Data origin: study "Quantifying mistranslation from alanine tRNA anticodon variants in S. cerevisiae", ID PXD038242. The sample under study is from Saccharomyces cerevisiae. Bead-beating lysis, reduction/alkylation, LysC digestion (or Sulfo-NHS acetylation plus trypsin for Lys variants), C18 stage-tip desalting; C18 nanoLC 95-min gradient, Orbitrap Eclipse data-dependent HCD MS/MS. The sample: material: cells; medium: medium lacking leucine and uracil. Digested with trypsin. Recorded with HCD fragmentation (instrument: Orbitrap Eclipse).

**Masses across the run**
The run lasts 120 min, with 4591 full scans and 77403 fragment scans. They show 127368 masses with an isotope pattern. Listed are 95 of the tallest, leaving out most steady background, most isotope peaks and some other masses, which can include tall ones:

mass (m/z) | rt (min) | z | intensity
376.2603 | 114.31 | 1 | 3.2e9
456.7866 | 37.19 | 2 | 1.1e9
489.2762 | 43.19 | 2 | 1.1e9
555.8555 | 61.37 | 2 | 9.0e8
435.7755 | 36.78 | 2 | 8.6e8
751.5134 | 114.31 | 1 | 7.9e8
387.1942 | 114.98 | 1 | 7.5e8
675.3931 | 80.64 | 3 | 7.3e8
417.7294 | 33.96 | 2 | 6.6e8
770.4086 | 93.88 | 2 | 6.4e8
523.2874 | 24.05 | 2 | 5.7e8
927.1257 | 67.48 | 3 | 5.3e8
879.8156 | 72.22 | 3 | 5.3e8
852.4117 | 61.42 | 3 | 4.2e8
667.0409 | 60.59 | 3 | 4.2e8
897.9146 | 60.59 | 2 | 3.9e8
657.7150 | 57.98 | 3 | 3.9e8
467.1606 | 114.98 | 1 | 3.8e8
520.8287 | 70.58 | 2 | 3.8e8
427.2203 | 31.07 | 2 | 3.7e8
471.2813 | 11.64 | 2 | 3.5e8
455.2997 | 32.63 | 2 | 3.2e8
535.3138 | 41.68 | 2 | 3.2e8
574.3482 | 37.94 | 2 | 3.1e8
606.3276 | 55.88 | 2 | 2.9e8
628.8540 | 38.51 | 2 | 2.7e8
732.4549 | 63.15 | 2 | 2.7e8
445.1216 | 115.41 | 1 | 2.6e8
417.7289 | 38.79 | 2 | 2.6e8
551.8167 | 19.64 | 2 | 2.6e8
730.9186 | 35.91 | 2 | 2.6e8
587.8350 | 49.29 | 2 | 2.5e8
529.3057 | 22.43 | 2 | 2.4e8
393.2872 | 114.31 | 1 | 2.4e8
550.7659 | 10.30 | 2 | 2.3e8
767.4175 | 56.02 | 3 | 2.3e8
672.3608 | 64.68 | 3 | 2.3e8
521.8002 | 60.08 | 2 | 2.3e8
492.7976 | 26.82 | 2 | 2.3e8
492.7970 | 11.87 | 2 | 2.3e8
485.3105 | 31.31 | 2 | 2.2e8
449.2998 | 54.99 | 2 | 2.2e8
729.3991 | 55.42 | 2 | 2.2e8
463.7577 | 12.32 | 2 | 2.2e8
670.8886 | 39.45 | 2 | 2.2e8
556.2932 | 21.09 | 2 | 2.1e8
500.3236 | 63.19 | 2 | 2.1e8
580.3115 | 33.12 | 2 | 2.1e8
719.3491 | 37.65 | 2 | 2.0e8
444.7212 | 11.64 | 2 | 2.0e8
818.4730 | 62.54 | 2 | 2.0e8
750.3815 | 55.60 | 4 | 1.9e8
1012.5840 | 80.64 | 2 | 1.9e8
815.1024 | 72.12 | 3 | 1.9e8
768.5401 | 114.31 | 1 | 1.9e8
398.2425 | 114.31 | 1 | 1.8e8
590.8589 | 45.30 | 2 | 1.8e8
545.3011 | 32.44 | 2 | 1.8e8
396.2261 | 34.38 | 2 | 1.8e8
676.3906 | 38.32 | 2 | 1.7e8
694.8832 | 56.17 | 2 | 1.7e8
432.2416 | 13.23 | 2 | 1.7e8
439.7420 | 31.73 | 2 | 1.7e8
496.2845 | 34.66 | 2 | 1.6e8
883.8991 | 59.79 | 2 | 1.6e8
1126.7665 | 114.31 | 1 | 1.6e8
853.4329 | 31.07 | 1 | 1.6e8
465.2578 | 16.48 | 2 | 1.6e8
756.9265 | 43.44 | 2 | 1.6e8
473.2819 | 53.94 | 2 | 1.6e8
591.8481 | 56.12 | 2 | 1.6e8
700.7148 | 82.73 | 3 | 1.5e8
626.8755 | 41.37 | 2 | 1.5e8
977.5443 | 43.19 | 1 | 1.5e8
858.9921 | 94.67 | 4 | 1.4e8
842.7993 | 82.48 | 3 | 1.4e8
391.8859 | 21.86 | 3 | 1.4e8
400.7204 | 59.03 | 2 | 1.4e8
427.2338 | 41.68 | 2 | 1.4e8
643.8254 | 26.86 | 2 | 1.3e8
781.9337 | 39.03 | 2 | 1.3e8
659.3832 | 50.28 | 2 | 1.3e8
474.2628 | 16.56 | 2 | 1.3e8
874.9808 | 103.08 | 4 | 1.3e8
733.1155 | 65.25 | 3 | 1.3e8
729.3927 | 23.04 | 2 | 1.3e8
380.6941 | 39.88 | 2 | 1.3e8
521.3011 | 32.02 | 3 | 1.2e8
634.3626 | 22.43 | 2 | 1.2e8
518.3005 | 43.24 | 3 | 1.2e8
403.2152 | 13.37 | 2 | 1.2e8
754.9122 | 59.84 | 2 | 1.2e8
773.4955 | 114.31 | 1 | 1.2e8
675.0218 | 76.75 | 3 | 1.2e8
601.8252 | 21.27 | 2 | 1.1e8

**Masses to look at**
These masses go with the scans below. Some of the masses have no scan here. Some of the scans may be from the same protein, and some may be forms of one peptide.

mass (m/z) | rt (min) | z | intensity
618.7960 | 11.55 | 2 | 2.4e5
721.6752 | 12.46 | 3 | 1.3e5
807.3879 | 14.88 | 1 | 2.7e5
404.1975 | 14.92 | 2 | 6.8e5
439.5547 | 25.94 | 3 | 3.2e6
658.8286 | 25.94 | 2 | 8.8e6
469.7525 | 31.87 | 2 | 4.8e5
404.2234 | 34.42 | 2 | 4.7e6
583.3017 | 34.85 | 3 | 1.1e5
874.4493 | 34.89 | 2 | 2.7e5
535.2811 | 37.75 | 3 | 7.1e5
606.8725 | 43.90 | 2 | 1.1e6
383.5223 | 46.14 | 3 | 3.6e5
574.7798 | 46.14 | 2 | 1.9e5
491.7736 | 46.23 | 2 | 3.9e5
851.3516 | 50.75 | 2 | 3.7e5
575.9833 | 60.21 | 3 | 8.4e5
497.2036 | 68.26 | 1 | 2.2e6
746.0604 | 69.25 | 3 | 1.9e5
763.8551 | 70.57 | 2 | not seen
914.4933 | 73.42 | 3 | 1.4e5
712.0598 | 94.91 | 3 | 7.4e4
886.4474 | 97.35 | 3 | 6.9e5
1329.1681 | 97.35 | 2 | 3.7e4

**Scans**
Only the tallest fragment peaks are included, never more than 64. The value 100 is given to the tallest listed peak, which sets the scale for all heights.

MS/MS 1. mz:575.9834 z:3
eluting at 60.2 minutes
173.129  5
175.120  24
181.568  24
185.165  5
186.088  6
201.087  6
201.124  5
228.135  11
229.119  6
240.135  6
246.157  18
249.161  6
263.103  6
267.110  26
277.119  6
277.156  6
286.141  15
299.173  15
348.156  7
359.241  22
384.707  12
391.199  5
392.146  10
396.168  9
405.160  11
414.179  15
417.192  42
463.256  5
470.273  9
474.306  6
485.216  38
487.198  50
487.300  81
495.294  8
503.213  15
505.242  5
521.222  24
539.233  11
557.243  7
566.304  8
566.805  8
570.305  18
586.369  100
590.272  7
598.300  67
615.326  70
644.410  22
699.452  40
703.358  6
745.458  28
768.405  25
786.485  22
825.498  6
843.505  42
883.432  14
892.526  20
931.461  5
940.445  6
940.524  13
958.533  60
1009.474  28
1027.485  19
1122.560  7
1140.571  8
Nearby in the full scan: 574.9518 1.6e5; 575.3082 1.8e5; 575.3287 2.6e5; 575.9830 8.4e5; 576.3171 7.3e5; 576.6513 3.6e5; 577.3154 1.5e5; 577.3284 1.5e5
Best match: HEFALK[+42.0106]DGSLVQIAR
Certainty: confident
Competing matches: none found
Protein: Aminomethyltransferase, mitochondrial (GCV1, P48015)
Peak annotations: 175.120 [y1]; 246.157 [y2]; 359.241 [y3]; 487.300 [y4]; 586.369 [y5]; 699.452 [y6]; 786.485 [y7]; 843.505 [y8]; 958.533 [y9]; 267.110 [b2]; 414.179 [b3]; 485.216 [b4]; 598.300 [b5]; 768.405 [b6]; 384.707 [b6++]; 883.432 [b7]; 1027.485 [b9]; 1140.571 [b10]; 470.273 [y4-NH3]; 825.498 [y8-H2O]; 940.524 [y9-H2O]; 396.168 [b3-H2O]; 1009.474 [b9-H2O]; 505.242 [b9-H2O++]; 1122.560 [b10-H2O]; 570.305 [p-NH3+++]; 173.129 [int SL-CO]; 201.124 [int SL]; 228.135 [int VQ]; 277.119 [int EF]; 286.141 [int K[+42.0106]D]; 348.156 [int EFA]

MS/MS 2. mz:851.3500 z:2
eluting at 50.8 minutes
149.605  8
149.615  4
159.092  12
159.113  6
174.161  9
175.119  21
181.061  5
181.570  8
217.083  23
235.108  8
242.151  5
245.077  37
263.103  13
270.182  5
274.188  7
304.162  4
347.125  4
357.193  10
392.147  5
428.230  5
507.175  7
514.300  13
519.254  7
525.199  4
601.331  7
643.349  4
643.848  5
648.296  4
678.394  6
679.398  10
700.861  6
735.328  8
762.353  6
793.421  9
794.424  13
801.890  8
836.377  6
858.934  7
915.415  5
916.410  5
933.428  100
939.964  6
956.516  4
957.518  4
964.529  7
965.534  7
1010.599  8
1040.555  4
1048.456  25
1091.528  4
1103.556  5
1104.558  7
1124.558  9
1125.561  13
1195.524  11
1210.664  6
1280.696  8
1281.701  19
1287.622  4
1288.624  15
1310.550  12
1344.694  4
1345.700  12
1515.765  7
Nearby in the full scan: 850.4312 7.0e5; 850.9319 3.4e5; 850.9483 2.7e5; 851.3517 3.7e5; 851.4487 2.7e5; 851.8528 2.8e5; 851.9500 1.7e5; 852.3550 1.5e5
Best match: DEFDFDPTSETNER
Certainty: confident
Competing matches: none found
Protein: Phosphatidylinositol 4-kinase PIK1 (PIK1, P39104)
Peak annotations: 175.119 [y1]; 304.162 [y2]; 519.254 [y4]; 648.296 [y5]; 735.328 [y6]; 836.377 [y7]; 933.428 [y8]; 1048.456 [y9]; 1195.524 [y10]; 1310.550 [y11]; 245.077 [b2]; 392.147 [b3]; 507.175 [b4]; 915.415 [y8-H2O]; 916.410 [y8-NH3]; 217.083 [a2]; 235.108 [int FD-CO]; 263.103 [int FD]; 525.199 [int FDFD]

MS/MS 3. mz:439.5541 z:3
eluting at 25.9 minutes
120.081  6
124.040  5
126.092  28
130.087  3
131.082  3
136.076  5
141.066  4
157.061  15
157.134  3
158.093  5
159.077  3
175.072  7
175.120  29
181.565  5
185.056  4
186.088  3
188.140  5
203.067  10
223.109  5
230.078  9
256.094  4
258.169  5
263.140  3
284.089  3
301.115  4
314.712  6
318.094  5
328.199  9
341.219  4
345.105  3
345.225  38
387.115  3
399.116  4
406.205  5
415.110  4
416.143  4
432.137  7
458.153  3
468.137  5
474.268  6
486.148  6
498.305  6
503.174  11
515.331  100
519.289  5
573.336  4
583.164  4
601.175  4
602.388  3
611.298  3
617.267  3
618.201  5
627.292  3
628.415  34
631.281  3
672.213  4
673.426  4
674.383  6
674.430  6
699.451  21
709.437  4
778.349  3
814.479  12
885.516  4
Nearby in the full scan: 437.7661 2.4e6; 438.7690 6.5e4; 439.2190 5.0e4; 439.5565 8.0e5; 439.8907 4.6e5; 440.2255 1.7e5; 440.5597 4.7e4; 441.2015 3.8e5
Best match: SDDNADALK[+42.0106]K[+42.0106]R
Certainty: fairly confident
Competing matches: none found
Protein: Adenylate kinase (ADK1, P07170)
Peak annotations: 175.120 [y1]; 345.225 [y2]; 515.331 [y3]; 258.169 [y3++]; 628.415 [y4]; 314.712 [y4++]; 699.451 [y5]; 814.479 [y6]; 885.516 [y7]; 203.067 [b2]; 318.094 [b3]; 432.137 [b4]; 503.174 [b5]; 618.201 [b6]; 158.093 [y1-NH3]; 328.199 [y2-NH3]; 498.305 [y3-NH3]; 185.056 [b2-H2O]; 415.110 [b4-NH3]; 486.148 [b5-NH3]; 601.175 [b6-NH3]; 672.213 [b7-NH3]; 175.072 [a2]; 186.088 [int NA]; 230.078 [int DN]; 301.115 [int DNA]; 341.219 [int K[+42.0106]K[+42.0106]]; 345.105 [int DDN]; 416.143 [int DDNA]; 126.092 [K(ac)-NH3 immonium]

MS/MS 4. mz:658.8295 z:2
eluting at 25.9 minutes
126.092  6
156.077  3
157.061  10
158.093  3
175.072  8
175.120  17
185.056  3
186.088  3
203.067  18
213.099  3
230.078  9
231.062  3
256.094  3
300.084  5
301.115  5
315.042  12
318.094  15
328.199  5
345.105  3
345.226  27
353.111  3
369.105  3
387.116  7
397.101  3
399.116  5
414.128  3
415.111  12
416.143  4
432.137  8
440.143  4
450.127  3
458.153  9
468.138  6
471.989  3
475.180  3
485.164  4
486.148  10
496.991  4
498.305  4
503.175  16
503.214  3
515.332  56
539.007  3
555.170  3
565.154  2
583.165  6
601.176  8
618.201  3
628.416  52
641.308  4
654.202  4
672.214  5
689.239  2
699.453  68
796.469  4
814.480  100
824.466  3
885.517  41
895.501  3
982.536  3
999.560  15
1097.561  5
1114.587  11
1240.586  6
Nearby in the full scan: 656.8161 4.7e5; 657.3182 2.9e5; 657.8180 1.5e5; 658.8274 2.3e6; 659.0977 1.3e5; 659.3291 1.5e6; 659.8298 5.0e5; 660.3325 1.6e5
The same neutral mass as scan 3, in a different charge state and at about the same time. Shared peaks include scan 3's b6, y1, y2, y3, y4, y5, y6 and y7.
Best match: SDDNADALK[+42.0106]K[+42.0106]R
Certainty: fairly confident
Competing matches: none found
Protein: Adenylate kinase (ADK1, P07170)
Peak annotations: 175.120 [y1]; 345.226 [y2]; 515.332 [y3]; 628.416 [y4]; 699.453 [y5]; 814.480 [y6]; 885.517 [y7]; 999.560 [y8]; 1114.587 [y9]; 203.067 [b2]; 318.094 [b3]; 432.137 [b4]; 503.175 [b5]; 618.201 [b6]; 689.239 [b7]; 158.093 [y1-NH3]; 328.199 [y2-NH3]; 498.305 [y3-NH3]; 796.469 [y6-H2O]; 982.536 [y8-NH3]; 1097.561 [y9-NH3]; 185.056 [b2-H2O]; 300.084 [b3-H2O]; 414.128 [b4-H2O]; 415.111 [b4-NH3]; 485.164 [b5-H2O]; 486.148 [b5-NH3]; 601.176 [b6-NH3]; 672.214 [b7-NH3]; 175.072 [a2]; 475.180 [a5]; 186.088 [int NA]; 230.078 [int DN]; 231.062 [int DD]; 301.115 [int DNA]; 345.105 [int DDN]; 416.143 [int DDNA]; 126.092 [K(ac)-NH3 immonium]

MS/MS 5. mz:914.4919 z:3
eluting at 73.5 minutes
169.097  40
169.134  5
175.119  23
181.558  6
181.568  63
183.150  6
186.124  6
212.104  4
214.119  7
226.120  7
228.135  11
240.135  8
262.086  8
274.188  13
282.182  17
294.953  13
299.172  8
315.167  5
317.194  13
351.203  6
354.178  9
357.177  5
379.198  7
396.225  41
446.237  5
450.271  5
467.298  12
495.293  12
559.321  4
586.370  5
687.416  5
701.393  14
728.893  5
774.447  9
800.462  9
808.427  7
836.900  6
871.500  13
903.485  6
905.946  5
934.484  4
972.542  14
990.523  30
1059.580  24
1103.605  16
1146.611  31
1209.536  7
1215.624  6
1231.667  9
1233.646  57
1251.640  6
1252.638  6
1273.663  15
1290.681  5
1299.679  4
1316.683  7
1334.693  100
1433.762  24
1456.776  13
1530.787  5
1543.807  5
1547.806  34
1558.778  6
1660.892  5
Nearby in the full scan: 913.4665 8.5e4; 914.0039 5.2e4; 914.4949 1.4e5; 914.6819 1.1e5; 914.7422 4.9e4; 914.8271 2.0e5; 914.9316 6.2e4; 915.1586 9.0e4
Best match: VSAVMLAQLDK[+42.0106]SPQQLSESTK[+42.0106]QIR
Certainty: doubtful
Competing matches: none found
Protein: Phosphatidylinositol 4-kinase PIK1 (PIK1, P39104), if the peptide is right
Peak annotations: 175.119 [y1]; 586.370 [y4]; 687.416 [y5]; 774.447 [y6]; 903.485 [y7]; 990.523 [y8]; 1103.605 [y9]; 1231.667 [y10]; 1456.776 [y12]; 728.893 [y12++]; 1543.807 [y13]; 1233.646 [y21-H2O++]; 169.097 [b2-H2O]; 240.135 [b3-H2O]; 354.178 [int PQQ]; 357.177 [int QLD]

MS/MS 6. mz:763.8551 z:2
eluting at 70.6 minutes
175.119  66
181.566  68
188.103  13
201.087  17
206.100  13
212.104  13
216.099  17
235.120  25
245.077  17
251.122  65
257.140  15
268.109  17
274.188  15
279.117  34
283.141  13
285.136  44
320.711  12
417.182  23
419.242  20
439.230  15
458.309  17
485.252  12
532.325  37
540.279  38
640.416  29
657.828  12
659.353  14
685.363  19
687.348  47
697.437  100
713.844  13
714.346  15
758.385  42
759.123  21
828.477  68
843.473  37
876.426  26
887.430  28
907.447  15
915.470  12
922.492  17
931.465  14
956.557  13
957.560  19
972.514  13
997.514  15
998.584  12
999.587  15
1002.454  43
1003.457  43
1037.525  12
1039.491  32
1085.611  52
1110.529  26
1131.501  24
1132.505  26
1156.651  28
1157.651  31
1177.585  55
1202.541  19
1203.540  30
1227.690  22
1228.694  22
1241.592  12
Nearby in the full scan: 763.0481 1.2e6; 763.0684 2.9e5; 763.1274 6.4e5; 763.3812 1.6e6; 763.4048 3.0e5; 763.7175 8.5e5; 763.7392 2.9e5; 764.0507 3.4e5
Best match: MDK[+42.0106]AYLYDFYR
Certainty: fairly confident
Competing matches: none found
Protein: Vacuolar protein sorting-associated protein 16 (VPS16, Q03308)
Peak annotations: 175.119 [y1]; 485.252 [y3]; 876.426 [y6]; 1039.491 [y7]; 1110.529 [y8]; 417.182 [b3]

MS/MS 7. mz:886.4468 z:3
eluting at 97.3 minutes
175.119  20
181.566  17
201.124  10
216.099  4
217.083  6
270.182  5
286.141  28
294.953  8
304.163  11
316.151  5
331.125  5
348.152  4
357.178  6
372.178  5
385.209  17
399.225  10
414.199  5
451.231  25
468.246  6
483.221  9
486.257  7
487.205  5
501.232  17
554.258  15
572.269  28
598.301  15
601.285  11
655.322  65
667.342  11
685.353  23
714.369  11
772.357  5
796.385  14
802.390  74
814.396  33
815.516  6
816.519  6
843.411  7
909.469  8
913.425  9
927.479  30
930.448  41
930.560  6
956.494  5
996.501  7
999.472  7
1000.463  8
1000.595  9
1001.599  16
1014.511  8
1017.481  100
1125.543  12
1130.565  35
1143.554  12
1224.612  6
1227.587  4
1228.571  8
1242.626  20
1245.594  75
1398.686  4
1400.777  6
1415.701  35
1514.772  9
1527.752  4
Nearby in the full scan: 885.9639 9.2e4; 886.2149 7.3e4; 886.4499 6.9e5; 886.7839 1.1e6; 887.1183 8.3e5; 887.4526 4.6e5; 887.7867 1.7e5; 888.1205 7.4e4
Best match: SGGEK[+42.0106]ALELSEVK[+42.0106]DLSQFGFFER
Certainty: fairly confident
Competing matches: none found
Protein: Synaptobrevin homolog YKT6 (YKT6, P36015)
Peak annotations: 175.119 [y1]; 304.163 [y2]; 451.231 [y3]; 598.301 [y4]; 655.322 [y5]; 802.390 [y6]; 930.448 [y7]; 1017.481 [y8]; 1130.565 [y9]; 1245.594 [y10]; 1415.701 [y11]; 1514.772 [y12]; 331.125 [b4]; 501.232 [b5]; 572.269 [b6]; 685.353 [b7]; 814.396 [b8]; 927.479 [b9]; 1014.511 [b10]; 1143.554 [b11]; 1242.626 [b12]; 1527.752 [b14]; 913.425 [y7-NH3]; 999.472 [y8-H2O]; 1000.463 [y8-NH3]; 1227.587 [y10-H2O]; 1228.571 [y10-NH3]; 483.221 [b5-H2O]; 554.258 [b6-H2O]; 667.342 [b7-H2O]; 796.385 [b8-H2O]; 909.469 [b9-H2O]; 996.501 [b10-H2O]; 1125.543 [b11-H2O]; 1224.612 [b12-H2O]; 201.124 [int LS]; 216.099 [int SQ]; 217.083 [int SE]; 270.182 [int VK[+42.0106]]; 286.141 [int K[+42.0106]D]; 316.151 [int SEV]; 357.178 [int GEK[+42.0106]]; 385.209 [int VK[+42.0106]D]; 399.225 [int EVK[+42.0106]]; 414.199 [int GGEK[+42.0106]]; 486.257 [int SEVK[+42.0106]]

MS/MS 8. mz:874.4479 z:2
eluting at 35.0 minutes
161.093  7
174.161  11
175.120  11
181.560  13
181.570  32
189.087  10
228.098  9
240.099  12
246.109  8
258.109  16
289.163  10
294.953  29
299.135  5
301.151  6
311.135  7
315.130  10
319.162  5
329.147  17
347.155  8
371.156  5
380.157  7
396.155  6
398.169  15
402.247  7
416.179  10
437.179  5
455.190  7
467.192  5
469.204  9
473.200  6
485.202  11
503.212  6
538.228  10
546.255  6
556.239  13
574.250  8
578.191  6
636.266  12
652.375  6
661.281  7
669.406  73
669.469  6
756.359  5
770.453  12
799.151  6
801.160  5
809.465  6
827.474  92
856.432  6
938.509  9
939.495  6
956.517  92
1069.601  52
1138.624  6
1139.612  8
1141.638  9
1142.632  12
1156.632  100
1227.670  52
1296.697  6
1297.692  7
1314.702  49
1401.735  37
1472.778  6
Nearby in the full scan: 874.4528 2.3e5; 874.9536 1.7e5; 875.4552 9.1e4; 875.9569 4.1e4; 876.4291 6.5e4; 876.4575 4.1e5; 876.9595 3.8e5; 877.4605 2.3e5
Best match: TSSASSASLEGTPK[+42.0106]LNR
Certainty: confident
Competing matches: none found
Protein: Phosphatidylinositol 4-kinase PIK1 (PIK1, P39104)
Peak annotations: 175.120 [y1]; 289.163 [y2]; 402.247 [y3]; 669.406 [y5]; 770.453 [y6]; 827.474 [y7]; 956.517 [y8]; 1069.601 [y9]; 1156.632 [y10]; 1227.670 [y11]; 1314.702 [y12]; 1401.735 [y13]; 1472.778 [y14]; 189.087 [b2]; 347.155 [b4]; 652.375 [y5-NH3]; 809.465 [y7-H2O]; 938.509 [y8-H2O]; 939.495 [y8-NH3]; 1138.624 [y10-H2O]; 1139.612 [y10-NH3]; 1296.697 [y12-H2O]; 258.109 [b3-H2O]; 329.147 [b4-H2O]; 416.179 [b5-H2O]; 503.212 [b6-H2O]; 574.250 [b7-H2O]; 661.281 [b8-H2O]; 161.093 [a2]; 319.162 [a4]; 228.098 [int SSA-H2O]; 246.109 [int SSA]; 1297.692 [y12-H2O M+1]

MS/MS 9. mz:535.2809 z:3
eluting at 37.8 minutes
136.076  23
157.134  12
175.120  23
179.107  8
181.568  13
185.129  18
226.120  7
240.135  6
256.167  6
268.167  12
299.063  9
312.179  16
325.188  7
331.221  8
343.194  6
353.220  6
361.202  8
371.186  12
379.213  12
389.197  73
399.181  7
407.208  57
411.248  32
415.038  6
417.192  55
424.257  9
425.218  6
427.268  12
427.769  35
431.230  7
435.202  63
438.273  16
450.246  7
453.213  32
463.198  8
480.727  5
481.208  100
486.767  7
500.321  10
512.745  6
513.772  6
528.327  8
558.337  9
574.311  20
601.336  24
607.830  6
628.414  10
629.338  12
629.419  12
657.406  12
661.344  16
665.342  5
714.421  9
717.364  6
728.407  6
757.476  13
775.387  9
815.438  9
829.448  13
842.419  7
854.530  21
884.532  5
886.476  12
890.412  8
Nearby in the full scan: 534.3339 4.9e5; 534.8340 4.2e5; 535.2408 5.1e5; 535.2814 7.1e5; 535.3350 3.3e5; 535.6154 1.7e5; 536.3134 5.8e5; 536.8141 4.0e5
Best match: K[+42.0106]PK[+42.0106]YLDNSYVHR
Certainty: fairly confident
Competing matches: none found
Protein: Phosphatidylinositol 4-kinase PIK1 (PIK1, P39104)
Peak annotations: 175.120 [y1]; 312.179 [y2]; 411.248 [y3]; 574.311 [y4]; 661.344 [y5]; 775.387 [y6]; 890.412 [y7]; 717.364 [y11++]; 268.167 [b2]; 438.273 [b3]; 601.336 [b4]; 714.421 [b5]; 829.448 [b6]; 431.230 [int PK[+42.0106]Y]; 136.076 [Y immonium]

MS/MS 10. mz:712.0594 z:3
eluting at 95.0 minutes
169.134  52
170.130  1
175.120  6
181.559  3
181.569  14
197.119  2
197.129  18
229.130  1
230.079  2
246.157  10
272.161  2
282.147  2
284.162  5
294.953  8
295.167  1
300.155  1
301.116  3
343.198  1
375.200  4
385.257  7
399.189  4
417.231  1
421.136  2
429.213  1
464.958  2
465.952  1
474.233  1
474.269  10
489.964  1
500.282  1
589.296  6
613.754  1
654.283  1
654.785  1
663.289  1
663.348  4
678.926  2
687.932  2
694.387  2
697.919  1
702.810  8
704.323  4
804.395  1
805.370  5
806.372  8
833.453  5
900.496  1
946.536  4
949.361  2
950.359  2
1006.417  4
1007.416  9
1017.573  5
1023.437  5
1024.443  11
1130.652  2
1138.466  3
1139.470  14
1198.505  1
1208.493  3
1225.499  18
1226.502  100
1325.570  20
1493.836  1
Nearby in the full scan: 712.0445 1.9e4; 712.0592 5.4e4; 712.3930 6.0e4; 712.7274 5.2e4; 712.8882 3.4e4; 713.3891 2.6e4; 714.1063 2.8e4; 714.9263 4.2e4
Best match: DNAVK[+42.0106]AYSLLAIK[+42.0106]YDPIR
Certainty: tentative
Competing matches: none found
Protein: Protein farnesyltransferase/geranylgeranyltransferase type-1 subunit alpha (RAM2, P29703), if the peptide is right
Peak annotations: 175.120 [y1]; 385.257 [y3]; 500.282 [y4]; 663.348 [y5]; 833.453 [y6]; 417.231 [y6++]; 946.536 [y7]; 1017.573 [y8]; 1130.652 [y9]; 1493.836 [y12]; 230.079 [b2]; 301.116 [b3]; 804.395 [b7]

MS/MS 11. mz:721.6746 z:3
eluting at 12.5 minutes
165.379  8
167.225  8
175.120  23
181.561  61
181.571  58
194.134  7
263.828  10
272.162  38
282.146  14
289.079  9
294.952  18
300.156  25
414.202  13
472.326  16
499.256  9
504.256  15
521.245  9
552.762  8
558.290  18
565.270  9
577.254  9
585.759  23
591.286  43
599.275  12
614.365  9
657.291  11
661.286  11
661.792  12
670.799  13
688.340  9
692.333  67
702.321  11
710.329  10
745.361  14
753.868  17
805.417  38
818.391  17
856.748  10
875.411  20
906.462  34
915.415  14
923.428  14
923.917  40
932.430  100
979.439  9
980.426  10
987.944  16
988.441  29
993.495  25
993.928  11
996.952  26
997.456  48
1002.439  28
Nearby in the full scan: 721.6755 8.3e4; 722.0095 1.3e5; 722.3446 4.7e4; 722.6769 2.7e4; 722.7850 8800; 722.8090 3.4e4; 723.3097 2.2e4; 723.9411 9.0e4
Best match: K[+42.0106]ENNENRNESTLTSNNTR
Certainty: fairly confident
Competing matches: none found
Protein: Phosphatidylinositol 4-kinase PIK1 (PIK1, P39104)
Peak annotations: 175.120 [y1]; 504.256 [y4]; 591.286 [y5]; 692.333 [y6]; 805.417 [y7]; 906.462 [y8]; 993.495 [y9]; 753.868 [y13++]; 818.391 [y14++]; 875.411 [y15++]; 932.430 [y16++]; 996.952 [y17++]; 300.156 [b2]; 414.202 [b3]; 657.291 [b5]; 521.245 [b8++]; 585.759 [b9++]; 552.762 [y10-H2O++]; 688.340 [y12-NH3++]; 745.361 [y13-NH3++]; 923.428 [y16-H2O++]; 923.917 [y16-NH3++]; 987.944 [y17-H2O++]; 988.441 [y17-NH3++]; 282.146 [b2-H2O]; 577.254 [b9-NH3++]; 670.799 [b11-H2O++]; 272.162 [a2]; 997.456 [y17++ M+1]

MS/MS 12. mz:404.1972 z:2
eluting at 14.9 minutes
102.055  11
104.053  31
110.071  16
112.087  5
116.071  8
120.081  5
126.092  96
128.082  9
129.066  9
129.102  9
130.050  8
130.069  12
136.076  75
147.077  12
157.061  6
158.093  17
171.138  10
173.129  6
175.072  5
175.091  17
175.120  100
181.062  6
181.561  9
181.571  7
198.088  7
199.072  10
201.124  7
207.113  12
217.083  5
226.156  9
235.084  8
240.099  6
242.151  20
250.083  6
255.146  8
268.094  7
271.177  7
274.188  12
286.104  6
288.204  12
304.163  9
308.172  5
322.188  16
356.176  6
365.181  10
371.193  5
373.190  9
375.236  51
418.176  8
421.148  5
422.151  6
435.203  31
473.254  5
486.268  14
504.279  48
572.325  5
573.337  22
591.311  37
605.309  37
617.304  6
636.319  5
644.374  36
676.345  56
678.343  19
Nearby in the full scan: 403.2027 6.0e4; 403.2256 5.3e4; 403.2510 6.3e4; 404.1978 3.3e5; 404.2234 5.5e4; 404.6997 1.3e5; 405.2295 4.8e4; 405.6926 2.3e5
Best match: [+42.0106]-SSSESIR
Certainty: confident
Competing matches: none found
Protein: Adenylate kinase (ADK1, P07170)
Peak annotations: 175.120 [y1]; 288.204 [y2]; 375.236 [y3]; 504.279 [y4]; 591.311 [y5]; 678.343 [y6]; 130.050 [b1]; 217.083 [b2]; 158.093 [y1-NH3]; 271.177 [y2-NH3]; 486.268 [y4-H2O]; 199.072 [b2-H2O]; 286.104 [b3-H2O]; 102.055 [a1]; 112.087 [R-NH3 immonium]

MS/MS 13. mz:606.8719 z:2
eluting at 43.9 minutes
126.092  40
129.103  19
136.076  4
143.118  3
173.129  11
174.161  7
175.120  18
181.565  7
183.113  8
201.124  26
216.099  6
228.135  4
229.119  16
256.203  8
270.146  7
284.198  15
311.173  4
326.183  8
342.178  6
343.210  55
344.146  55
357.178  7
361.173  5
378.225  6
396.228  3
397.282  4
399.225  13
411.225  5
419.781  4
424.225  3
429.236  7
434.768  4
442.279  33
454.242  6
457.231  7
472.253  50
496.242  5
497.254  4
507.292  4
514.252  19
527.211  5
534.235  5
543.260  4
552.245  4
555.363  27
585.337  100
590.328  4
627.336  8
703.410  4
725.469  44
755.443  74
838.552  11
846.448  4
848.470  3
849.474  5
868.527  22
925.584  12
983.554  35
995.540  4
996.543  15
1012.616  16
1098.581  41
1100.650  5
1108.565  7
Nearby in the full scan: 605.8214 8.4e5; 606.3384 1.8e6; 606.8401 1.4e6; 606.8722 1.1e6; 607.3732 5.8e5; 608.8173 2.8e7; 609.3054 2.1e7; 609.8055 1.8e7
Best match: ISSSIK[+42.0106]LPK[+42.0106]R
Certainty: fairly confident
Competing matches: none found
Protein: Phosphatidylinositol 4-kinase PIK1 (PIK1, P39104)
Peak annotations: 175.120 [y1]; 442.279 [y3]; 555.363 [y4]; 725.469 [y5]; 838.552 [y6]; 419.781 [y6++]; 925.584 [y7]; 1012.616 [y8]; 201.124 [b2]; 183.113 [b2-H2O]; 270.146 [b3-H2O]; 357.178 [b4-H2O]; 173.129 [a2]; 397.282 [int IK[+42.0106]L]; 126.092 [K(ac)-NH3 immonium]; 143.118 [K(ac) immonium]

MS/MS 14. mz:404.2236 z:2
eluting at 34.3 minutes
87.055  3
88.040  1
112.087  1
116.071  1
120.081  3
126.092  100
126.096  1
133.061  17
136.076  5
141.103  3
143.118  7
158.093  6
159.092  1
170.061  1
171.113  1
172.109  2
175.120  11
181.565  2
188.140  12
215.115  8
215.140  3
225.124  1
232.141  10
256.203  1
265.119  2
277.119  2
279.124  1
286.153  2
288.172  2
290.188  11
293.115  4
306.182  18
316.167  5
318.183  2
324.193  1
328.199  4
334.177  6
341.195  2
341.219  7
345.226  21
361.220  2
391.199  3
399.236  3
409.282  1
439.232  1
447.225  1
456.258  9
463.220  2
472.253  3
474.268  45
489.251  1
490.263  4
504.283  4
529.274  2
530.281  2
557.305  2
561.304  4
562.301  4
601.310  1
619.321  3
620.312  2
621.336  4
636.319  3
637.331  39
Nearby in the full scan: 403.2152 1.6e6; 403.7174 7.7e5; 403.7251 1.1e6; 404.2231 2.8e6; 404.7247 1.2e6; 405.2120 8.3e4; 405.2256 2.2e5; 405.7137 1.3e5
Best match: none found

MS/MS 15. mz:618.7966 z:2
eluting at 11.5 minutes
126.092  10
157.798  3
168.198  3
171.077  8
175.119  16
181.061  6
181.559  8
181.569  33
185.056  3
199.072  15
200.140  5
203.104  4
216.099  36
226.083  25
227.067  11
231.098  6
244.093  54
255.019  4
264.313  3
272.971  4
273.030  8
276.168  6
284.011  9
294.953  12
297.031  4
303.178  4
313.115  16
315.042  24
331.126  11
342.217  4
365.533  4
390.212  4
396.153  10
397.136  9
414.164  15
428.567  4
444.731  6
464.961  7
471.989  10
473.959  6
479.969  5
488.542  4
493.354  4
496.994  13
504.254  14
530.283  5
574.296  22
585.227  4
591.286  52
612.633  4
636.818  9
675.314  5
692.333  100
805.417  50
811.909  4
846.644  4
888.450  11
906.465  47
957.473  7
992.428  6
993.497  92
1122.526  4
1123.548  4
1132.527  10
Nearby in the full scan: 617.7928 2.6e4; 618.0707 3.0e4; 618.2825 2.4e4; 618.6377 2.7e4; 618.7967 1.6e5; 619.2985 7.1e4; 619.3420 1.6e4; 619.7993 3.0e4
Relative to scan 11, this peptide measures about 926.42 Da lighter. Recurring here: that scan's y1, y4, y5, y6, y7, y8 and y9.
Best match: NESTLTSNNTR
Certainty: confident
Competing matches: none found
Protein: Phosphatidylinositol 4-kinase PIK1 (PIK1, P39104)
Peak annotations: 175.119 [y1]; 276.168 [y2]; 390.212 [y3]; 504.254 [y4]; 591.286 [y5]; 692.333 [y6]; 805.417 [y7]; 906.465 [y8]; 993.497 [y9]; 244.093 [b2]; 331.126 [b3]; 675.314 [y6-NH3]; 888.450 [y8-H2O]; 444.731 [y8-H2O++]; 226.083 [b2-H2O]; 227.067 [b2-NH3]; 313.115 [b3-H2O]; 414.164 [b4-H2O]; 216.099 [a2]

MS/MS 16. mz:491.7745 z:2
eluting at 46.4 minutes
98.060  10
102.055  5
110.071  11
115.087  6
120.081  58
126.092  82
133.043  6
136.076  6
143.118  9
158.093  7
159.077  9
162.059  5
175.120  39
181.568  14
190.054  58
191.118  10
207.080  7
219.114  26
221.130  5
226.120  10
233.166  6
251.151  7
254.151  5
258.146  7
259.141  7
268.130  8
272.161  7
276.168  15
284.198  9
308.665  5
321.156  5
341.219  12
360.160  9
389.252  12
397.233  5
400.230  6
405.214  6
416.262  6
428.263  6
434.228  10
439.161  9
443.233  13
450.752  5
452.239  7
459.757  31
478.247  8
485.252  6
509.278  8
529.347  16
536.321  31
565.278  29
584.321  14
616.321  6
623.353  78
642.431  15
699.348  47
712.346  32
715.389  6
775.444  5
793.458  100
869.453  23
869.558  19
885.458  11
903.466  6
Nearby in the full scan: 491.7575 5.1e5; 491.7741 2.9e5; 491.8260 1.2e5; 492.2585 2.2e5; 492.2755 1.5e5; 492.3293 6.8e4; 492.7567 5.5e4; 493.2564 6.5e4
Best match: LK[+42.0106]DVFYR
Certainty: confident
Competing matches: none found
Protein: Vacuolar protein sorting-associated protein 16 (VPS16, Q03308)
Peak annotations: 175.120 [y1]; 485.252 [y3]; 584.321 [y4]; 699.348 [y5]; 869.453 [y6]; 284.198 [b2]; 158.093 [y1-NH3]; 321.156 [y2-NH3]; 120.081 [F immonium]; 126.092 [K(ac)-NH3 immonium]; 136.076 [Y immonium]; 143.118 [K(ac) immonium]

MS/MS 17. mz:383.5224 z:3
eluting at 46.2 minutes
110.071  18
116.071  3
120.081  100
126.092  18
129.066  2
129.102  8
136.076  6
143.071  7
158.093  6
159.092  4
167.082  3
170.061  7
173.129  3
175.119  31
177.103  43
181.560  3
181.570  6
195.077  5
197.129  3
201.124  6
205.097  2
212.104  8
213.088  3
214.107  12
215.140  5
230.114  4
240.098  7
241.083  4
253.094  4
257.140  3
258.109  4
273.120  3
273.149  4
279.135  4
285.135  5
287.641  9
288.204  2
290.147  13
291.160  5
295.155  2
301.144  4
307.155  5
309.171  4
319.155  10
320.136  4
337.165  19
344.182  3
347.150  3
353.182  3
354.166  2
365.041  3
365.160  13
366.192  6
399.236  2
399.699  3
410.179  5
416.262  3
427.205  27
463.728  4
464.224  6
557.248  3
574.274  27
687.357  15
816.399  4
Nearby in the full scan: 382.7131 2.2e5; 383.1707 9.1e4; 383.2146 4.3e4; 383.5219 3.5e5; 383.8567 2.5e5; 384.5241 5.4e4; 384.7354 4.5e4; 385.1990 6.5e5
Best match: GFQELFHDR
Certainty: confident
Competing matches: none found
Protein: Protein farnesyltransferase/geranylgeranyltransferase type-1 subunit alpha (RAM2, P29703)
Peak annotations: 175.119 [y1]; 290.147 [y2]; 427.205 [y3]; 214.107 [y3++]; 574.274 [y4]; 287.641 [y4++]; 687.357 [y5]; 344.182 [y5++]; 816.399 [y6]; 205.097 [b2]; 158.093 [y1-NH3]; 273.120 [y2-NH3]; 410.179 [y3-NH3]; 557.248 [y4-NH3]; 399.699 [y6-H2O++]; 463.728 [y7-H2O++]; 464.224 [y7-NH3++]; 177.103 [a2]; 230.114 [int QE-CO]; 240.098 [int QE-H2O]; 253.094 [int HD]; 257.140 [int FH-CO]; 258.109 [int QE]; 285.135 [int FH]; 110.071 [H immonium]; 120.081 [F immonium]

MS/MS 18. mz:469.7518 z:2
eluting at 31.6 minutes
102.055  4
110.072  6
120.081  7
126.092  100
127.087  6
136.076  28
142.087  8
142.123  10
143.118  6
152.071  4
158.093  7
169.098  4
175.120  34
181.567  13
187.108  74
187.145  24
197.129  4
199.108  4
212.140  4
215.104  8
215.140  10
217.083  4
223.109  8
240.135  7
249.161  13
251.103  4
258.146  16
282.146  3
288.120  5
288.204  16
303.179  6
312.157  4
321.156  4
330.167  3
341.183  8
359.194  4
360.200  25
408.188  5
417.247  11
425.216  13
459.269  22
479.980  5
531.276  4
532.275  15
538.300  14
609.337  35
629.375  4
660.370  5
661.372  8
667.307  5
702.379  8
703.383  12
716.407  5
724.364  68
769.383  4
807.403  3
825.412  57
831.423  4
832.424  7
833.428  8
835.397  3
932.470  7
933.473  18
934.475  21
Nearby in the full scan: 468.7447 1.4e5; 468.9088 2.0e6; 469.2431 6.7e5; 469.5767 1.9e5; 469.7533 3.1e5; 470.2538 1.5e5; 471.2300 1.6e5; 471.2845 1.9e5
Best match: ITDALSYR
Certainty: confident
Competing matches: none found
Protein: Phosphatidic acid phosphohydrolase 1 (PAH1, P32567)
Peak annotations: 175.120 [y1]; 425.216 [y3]; 538.300 [y4]; 609.337 [y5]; 724.364 [y6]; 825.412 [y7]; 215.140 [b2]; 330.167 [b3]; 158.093 [y1-NH3]; 321.156 [y2-NH3]; 408.188 [y3-NH3]; 807.403 [y7-H2O]; 197.129 [b2-H2O]; 312.157 [b3-H2O]; 187.145 [a2]; 288.120 [int TDA]; 136.076 [Y immonium]

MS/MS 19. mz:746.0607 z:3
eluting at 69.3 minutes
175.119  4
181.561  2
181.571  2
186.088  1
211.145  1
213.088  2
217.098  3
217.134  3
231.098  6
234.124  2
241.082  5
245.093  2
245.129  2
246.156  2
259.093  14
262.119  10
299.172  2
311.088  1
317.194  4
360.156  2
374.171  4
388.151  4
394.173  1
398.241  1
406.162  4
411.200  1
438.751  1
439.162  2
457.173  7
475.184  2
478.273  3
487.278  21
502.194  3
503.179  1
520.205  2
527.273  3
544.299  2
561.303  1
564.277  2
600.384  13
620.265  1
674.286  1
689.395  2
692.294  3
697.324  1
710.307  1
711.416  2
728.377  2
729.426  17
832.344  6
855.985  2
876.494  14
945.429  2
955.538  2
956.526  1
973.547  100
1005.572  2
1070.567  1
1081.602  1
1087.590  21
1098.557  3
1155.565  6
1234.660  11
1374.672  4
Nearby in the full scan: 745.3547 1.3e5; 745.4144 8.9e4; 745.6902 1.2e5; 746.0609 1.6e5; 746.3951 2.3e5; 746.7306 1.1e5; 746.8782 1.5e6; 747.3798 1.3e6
Best match: NALVIQSAANVPILPDDSQDR
Certainty: fairly confident
Competing matches: none found
Protein: Phosphatidylinositol 4-kinase PIK1 (PIK1, P39104)
Peak annotations: 175.119 [y1]; 620.265 [y5]; 832.344 [y7]; 945.429 [y8]; 1155.565 [y10]; 186.088 [b2]; 299.172 [b3]; 398.241 [b4]; 1081.602 [b11]

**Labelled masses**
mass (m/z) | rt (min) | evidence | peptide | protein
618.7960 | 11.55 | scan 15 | NESTLTSNNTR | PIK1
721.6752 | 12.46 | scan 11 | K[+42.0106]ENNENRNESTLTSNNTR | PIK1
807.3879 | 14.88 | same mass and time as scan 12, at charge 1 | [+42.0106]-SSSESIR | ADK1
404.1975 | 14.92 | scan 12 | [+42.0106]-SSSESIR | ADK1
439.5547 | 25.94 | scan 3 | SDDNADALK[+42.0106]K[+42.0106]R | ADK1
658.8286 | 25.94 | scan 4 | SDDNADALK[+42.0106]K[+42.0106]R | ADK1
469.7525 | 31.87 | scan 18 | ITDALSYR | PAH1
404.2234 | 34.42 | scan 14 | unknown | -
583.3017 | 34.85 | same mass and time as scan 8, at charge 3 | TSSASSASLEGTPK[+42.0106]LNR | PIK1
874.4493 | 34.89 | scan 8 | TSSASSASLEGTPK[+42.0106]LNR | PIK1
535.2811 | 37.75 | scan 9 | K[+42.0106]PK[+42.0106]YLDNSYVHR | PIK1
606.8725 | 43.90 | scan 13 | ISSSIK[+42.0106]LPK[+42.0106]R | PIK1
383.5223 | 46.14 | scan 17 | GFQELFHDR | RAM2
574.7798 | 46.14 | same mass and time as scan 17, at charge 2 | GFQELFHDR | RAM2
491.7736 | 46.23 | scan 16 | LK[+42.0106]DVFYR | VPS16
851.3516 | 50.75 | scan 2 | DEFDFDPTSETNER | PIK1
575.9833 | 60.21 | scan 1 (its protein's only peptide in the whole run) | HEFALK[+42.0106]DGSLVQIAR | GCV1 (rests on one peptide)
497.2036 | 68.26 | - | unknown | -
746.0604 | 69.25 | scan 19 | NALVIQSAANVPILPDDSQDR | PIK1
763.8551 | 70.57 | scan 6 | MDK[+42.0106]AYLYDFYR | VPS16
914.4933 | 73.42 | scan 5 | VSAVMLAQLDK[+42.0106]SPQQLSESTK[+42.0106]QIR (only a guess) | PIK1, if the peptide is right
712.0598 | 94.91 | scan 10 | DNAVK[+42.0106]AYSLLAIK[+42.0106]YDPIR (only a guess) | RAM2, if the peptide is right
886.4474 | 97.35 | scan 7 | SGGEK[+42.0106]ALELSEVK[+42.0106]DLSQFGFFER | YKT6
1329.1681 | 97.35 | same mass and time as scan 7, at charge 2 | SGGEK[+42.0106]ALELSEVK[+42.0106]DLSQFGFFER | YKT6

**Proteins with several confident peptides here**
- Scans 2, 8, 9, 11, 13, 15 and 19: 7 peptides of Phosphatidylinositol 4-kinase PIK1 (PIK1, P39104). These scans cover residues 279-300, 377-393, 526-539, 561-578 and 640-660 of its 1066 residues. Scan 5 may belong here too.
- Scans 3, 4 and 12: 2 peptides of Adenylate kinase (ADK1, P07170). These scans cover residues 2-8 and 168-178 of its 222 residues.
- Scans 6 and 16: 2 peptides of Vacuolar protein sorting-associated protein 16 (VPS16, Q03308). These scans cover residues 11-17 and 571-581 of its 798 residues.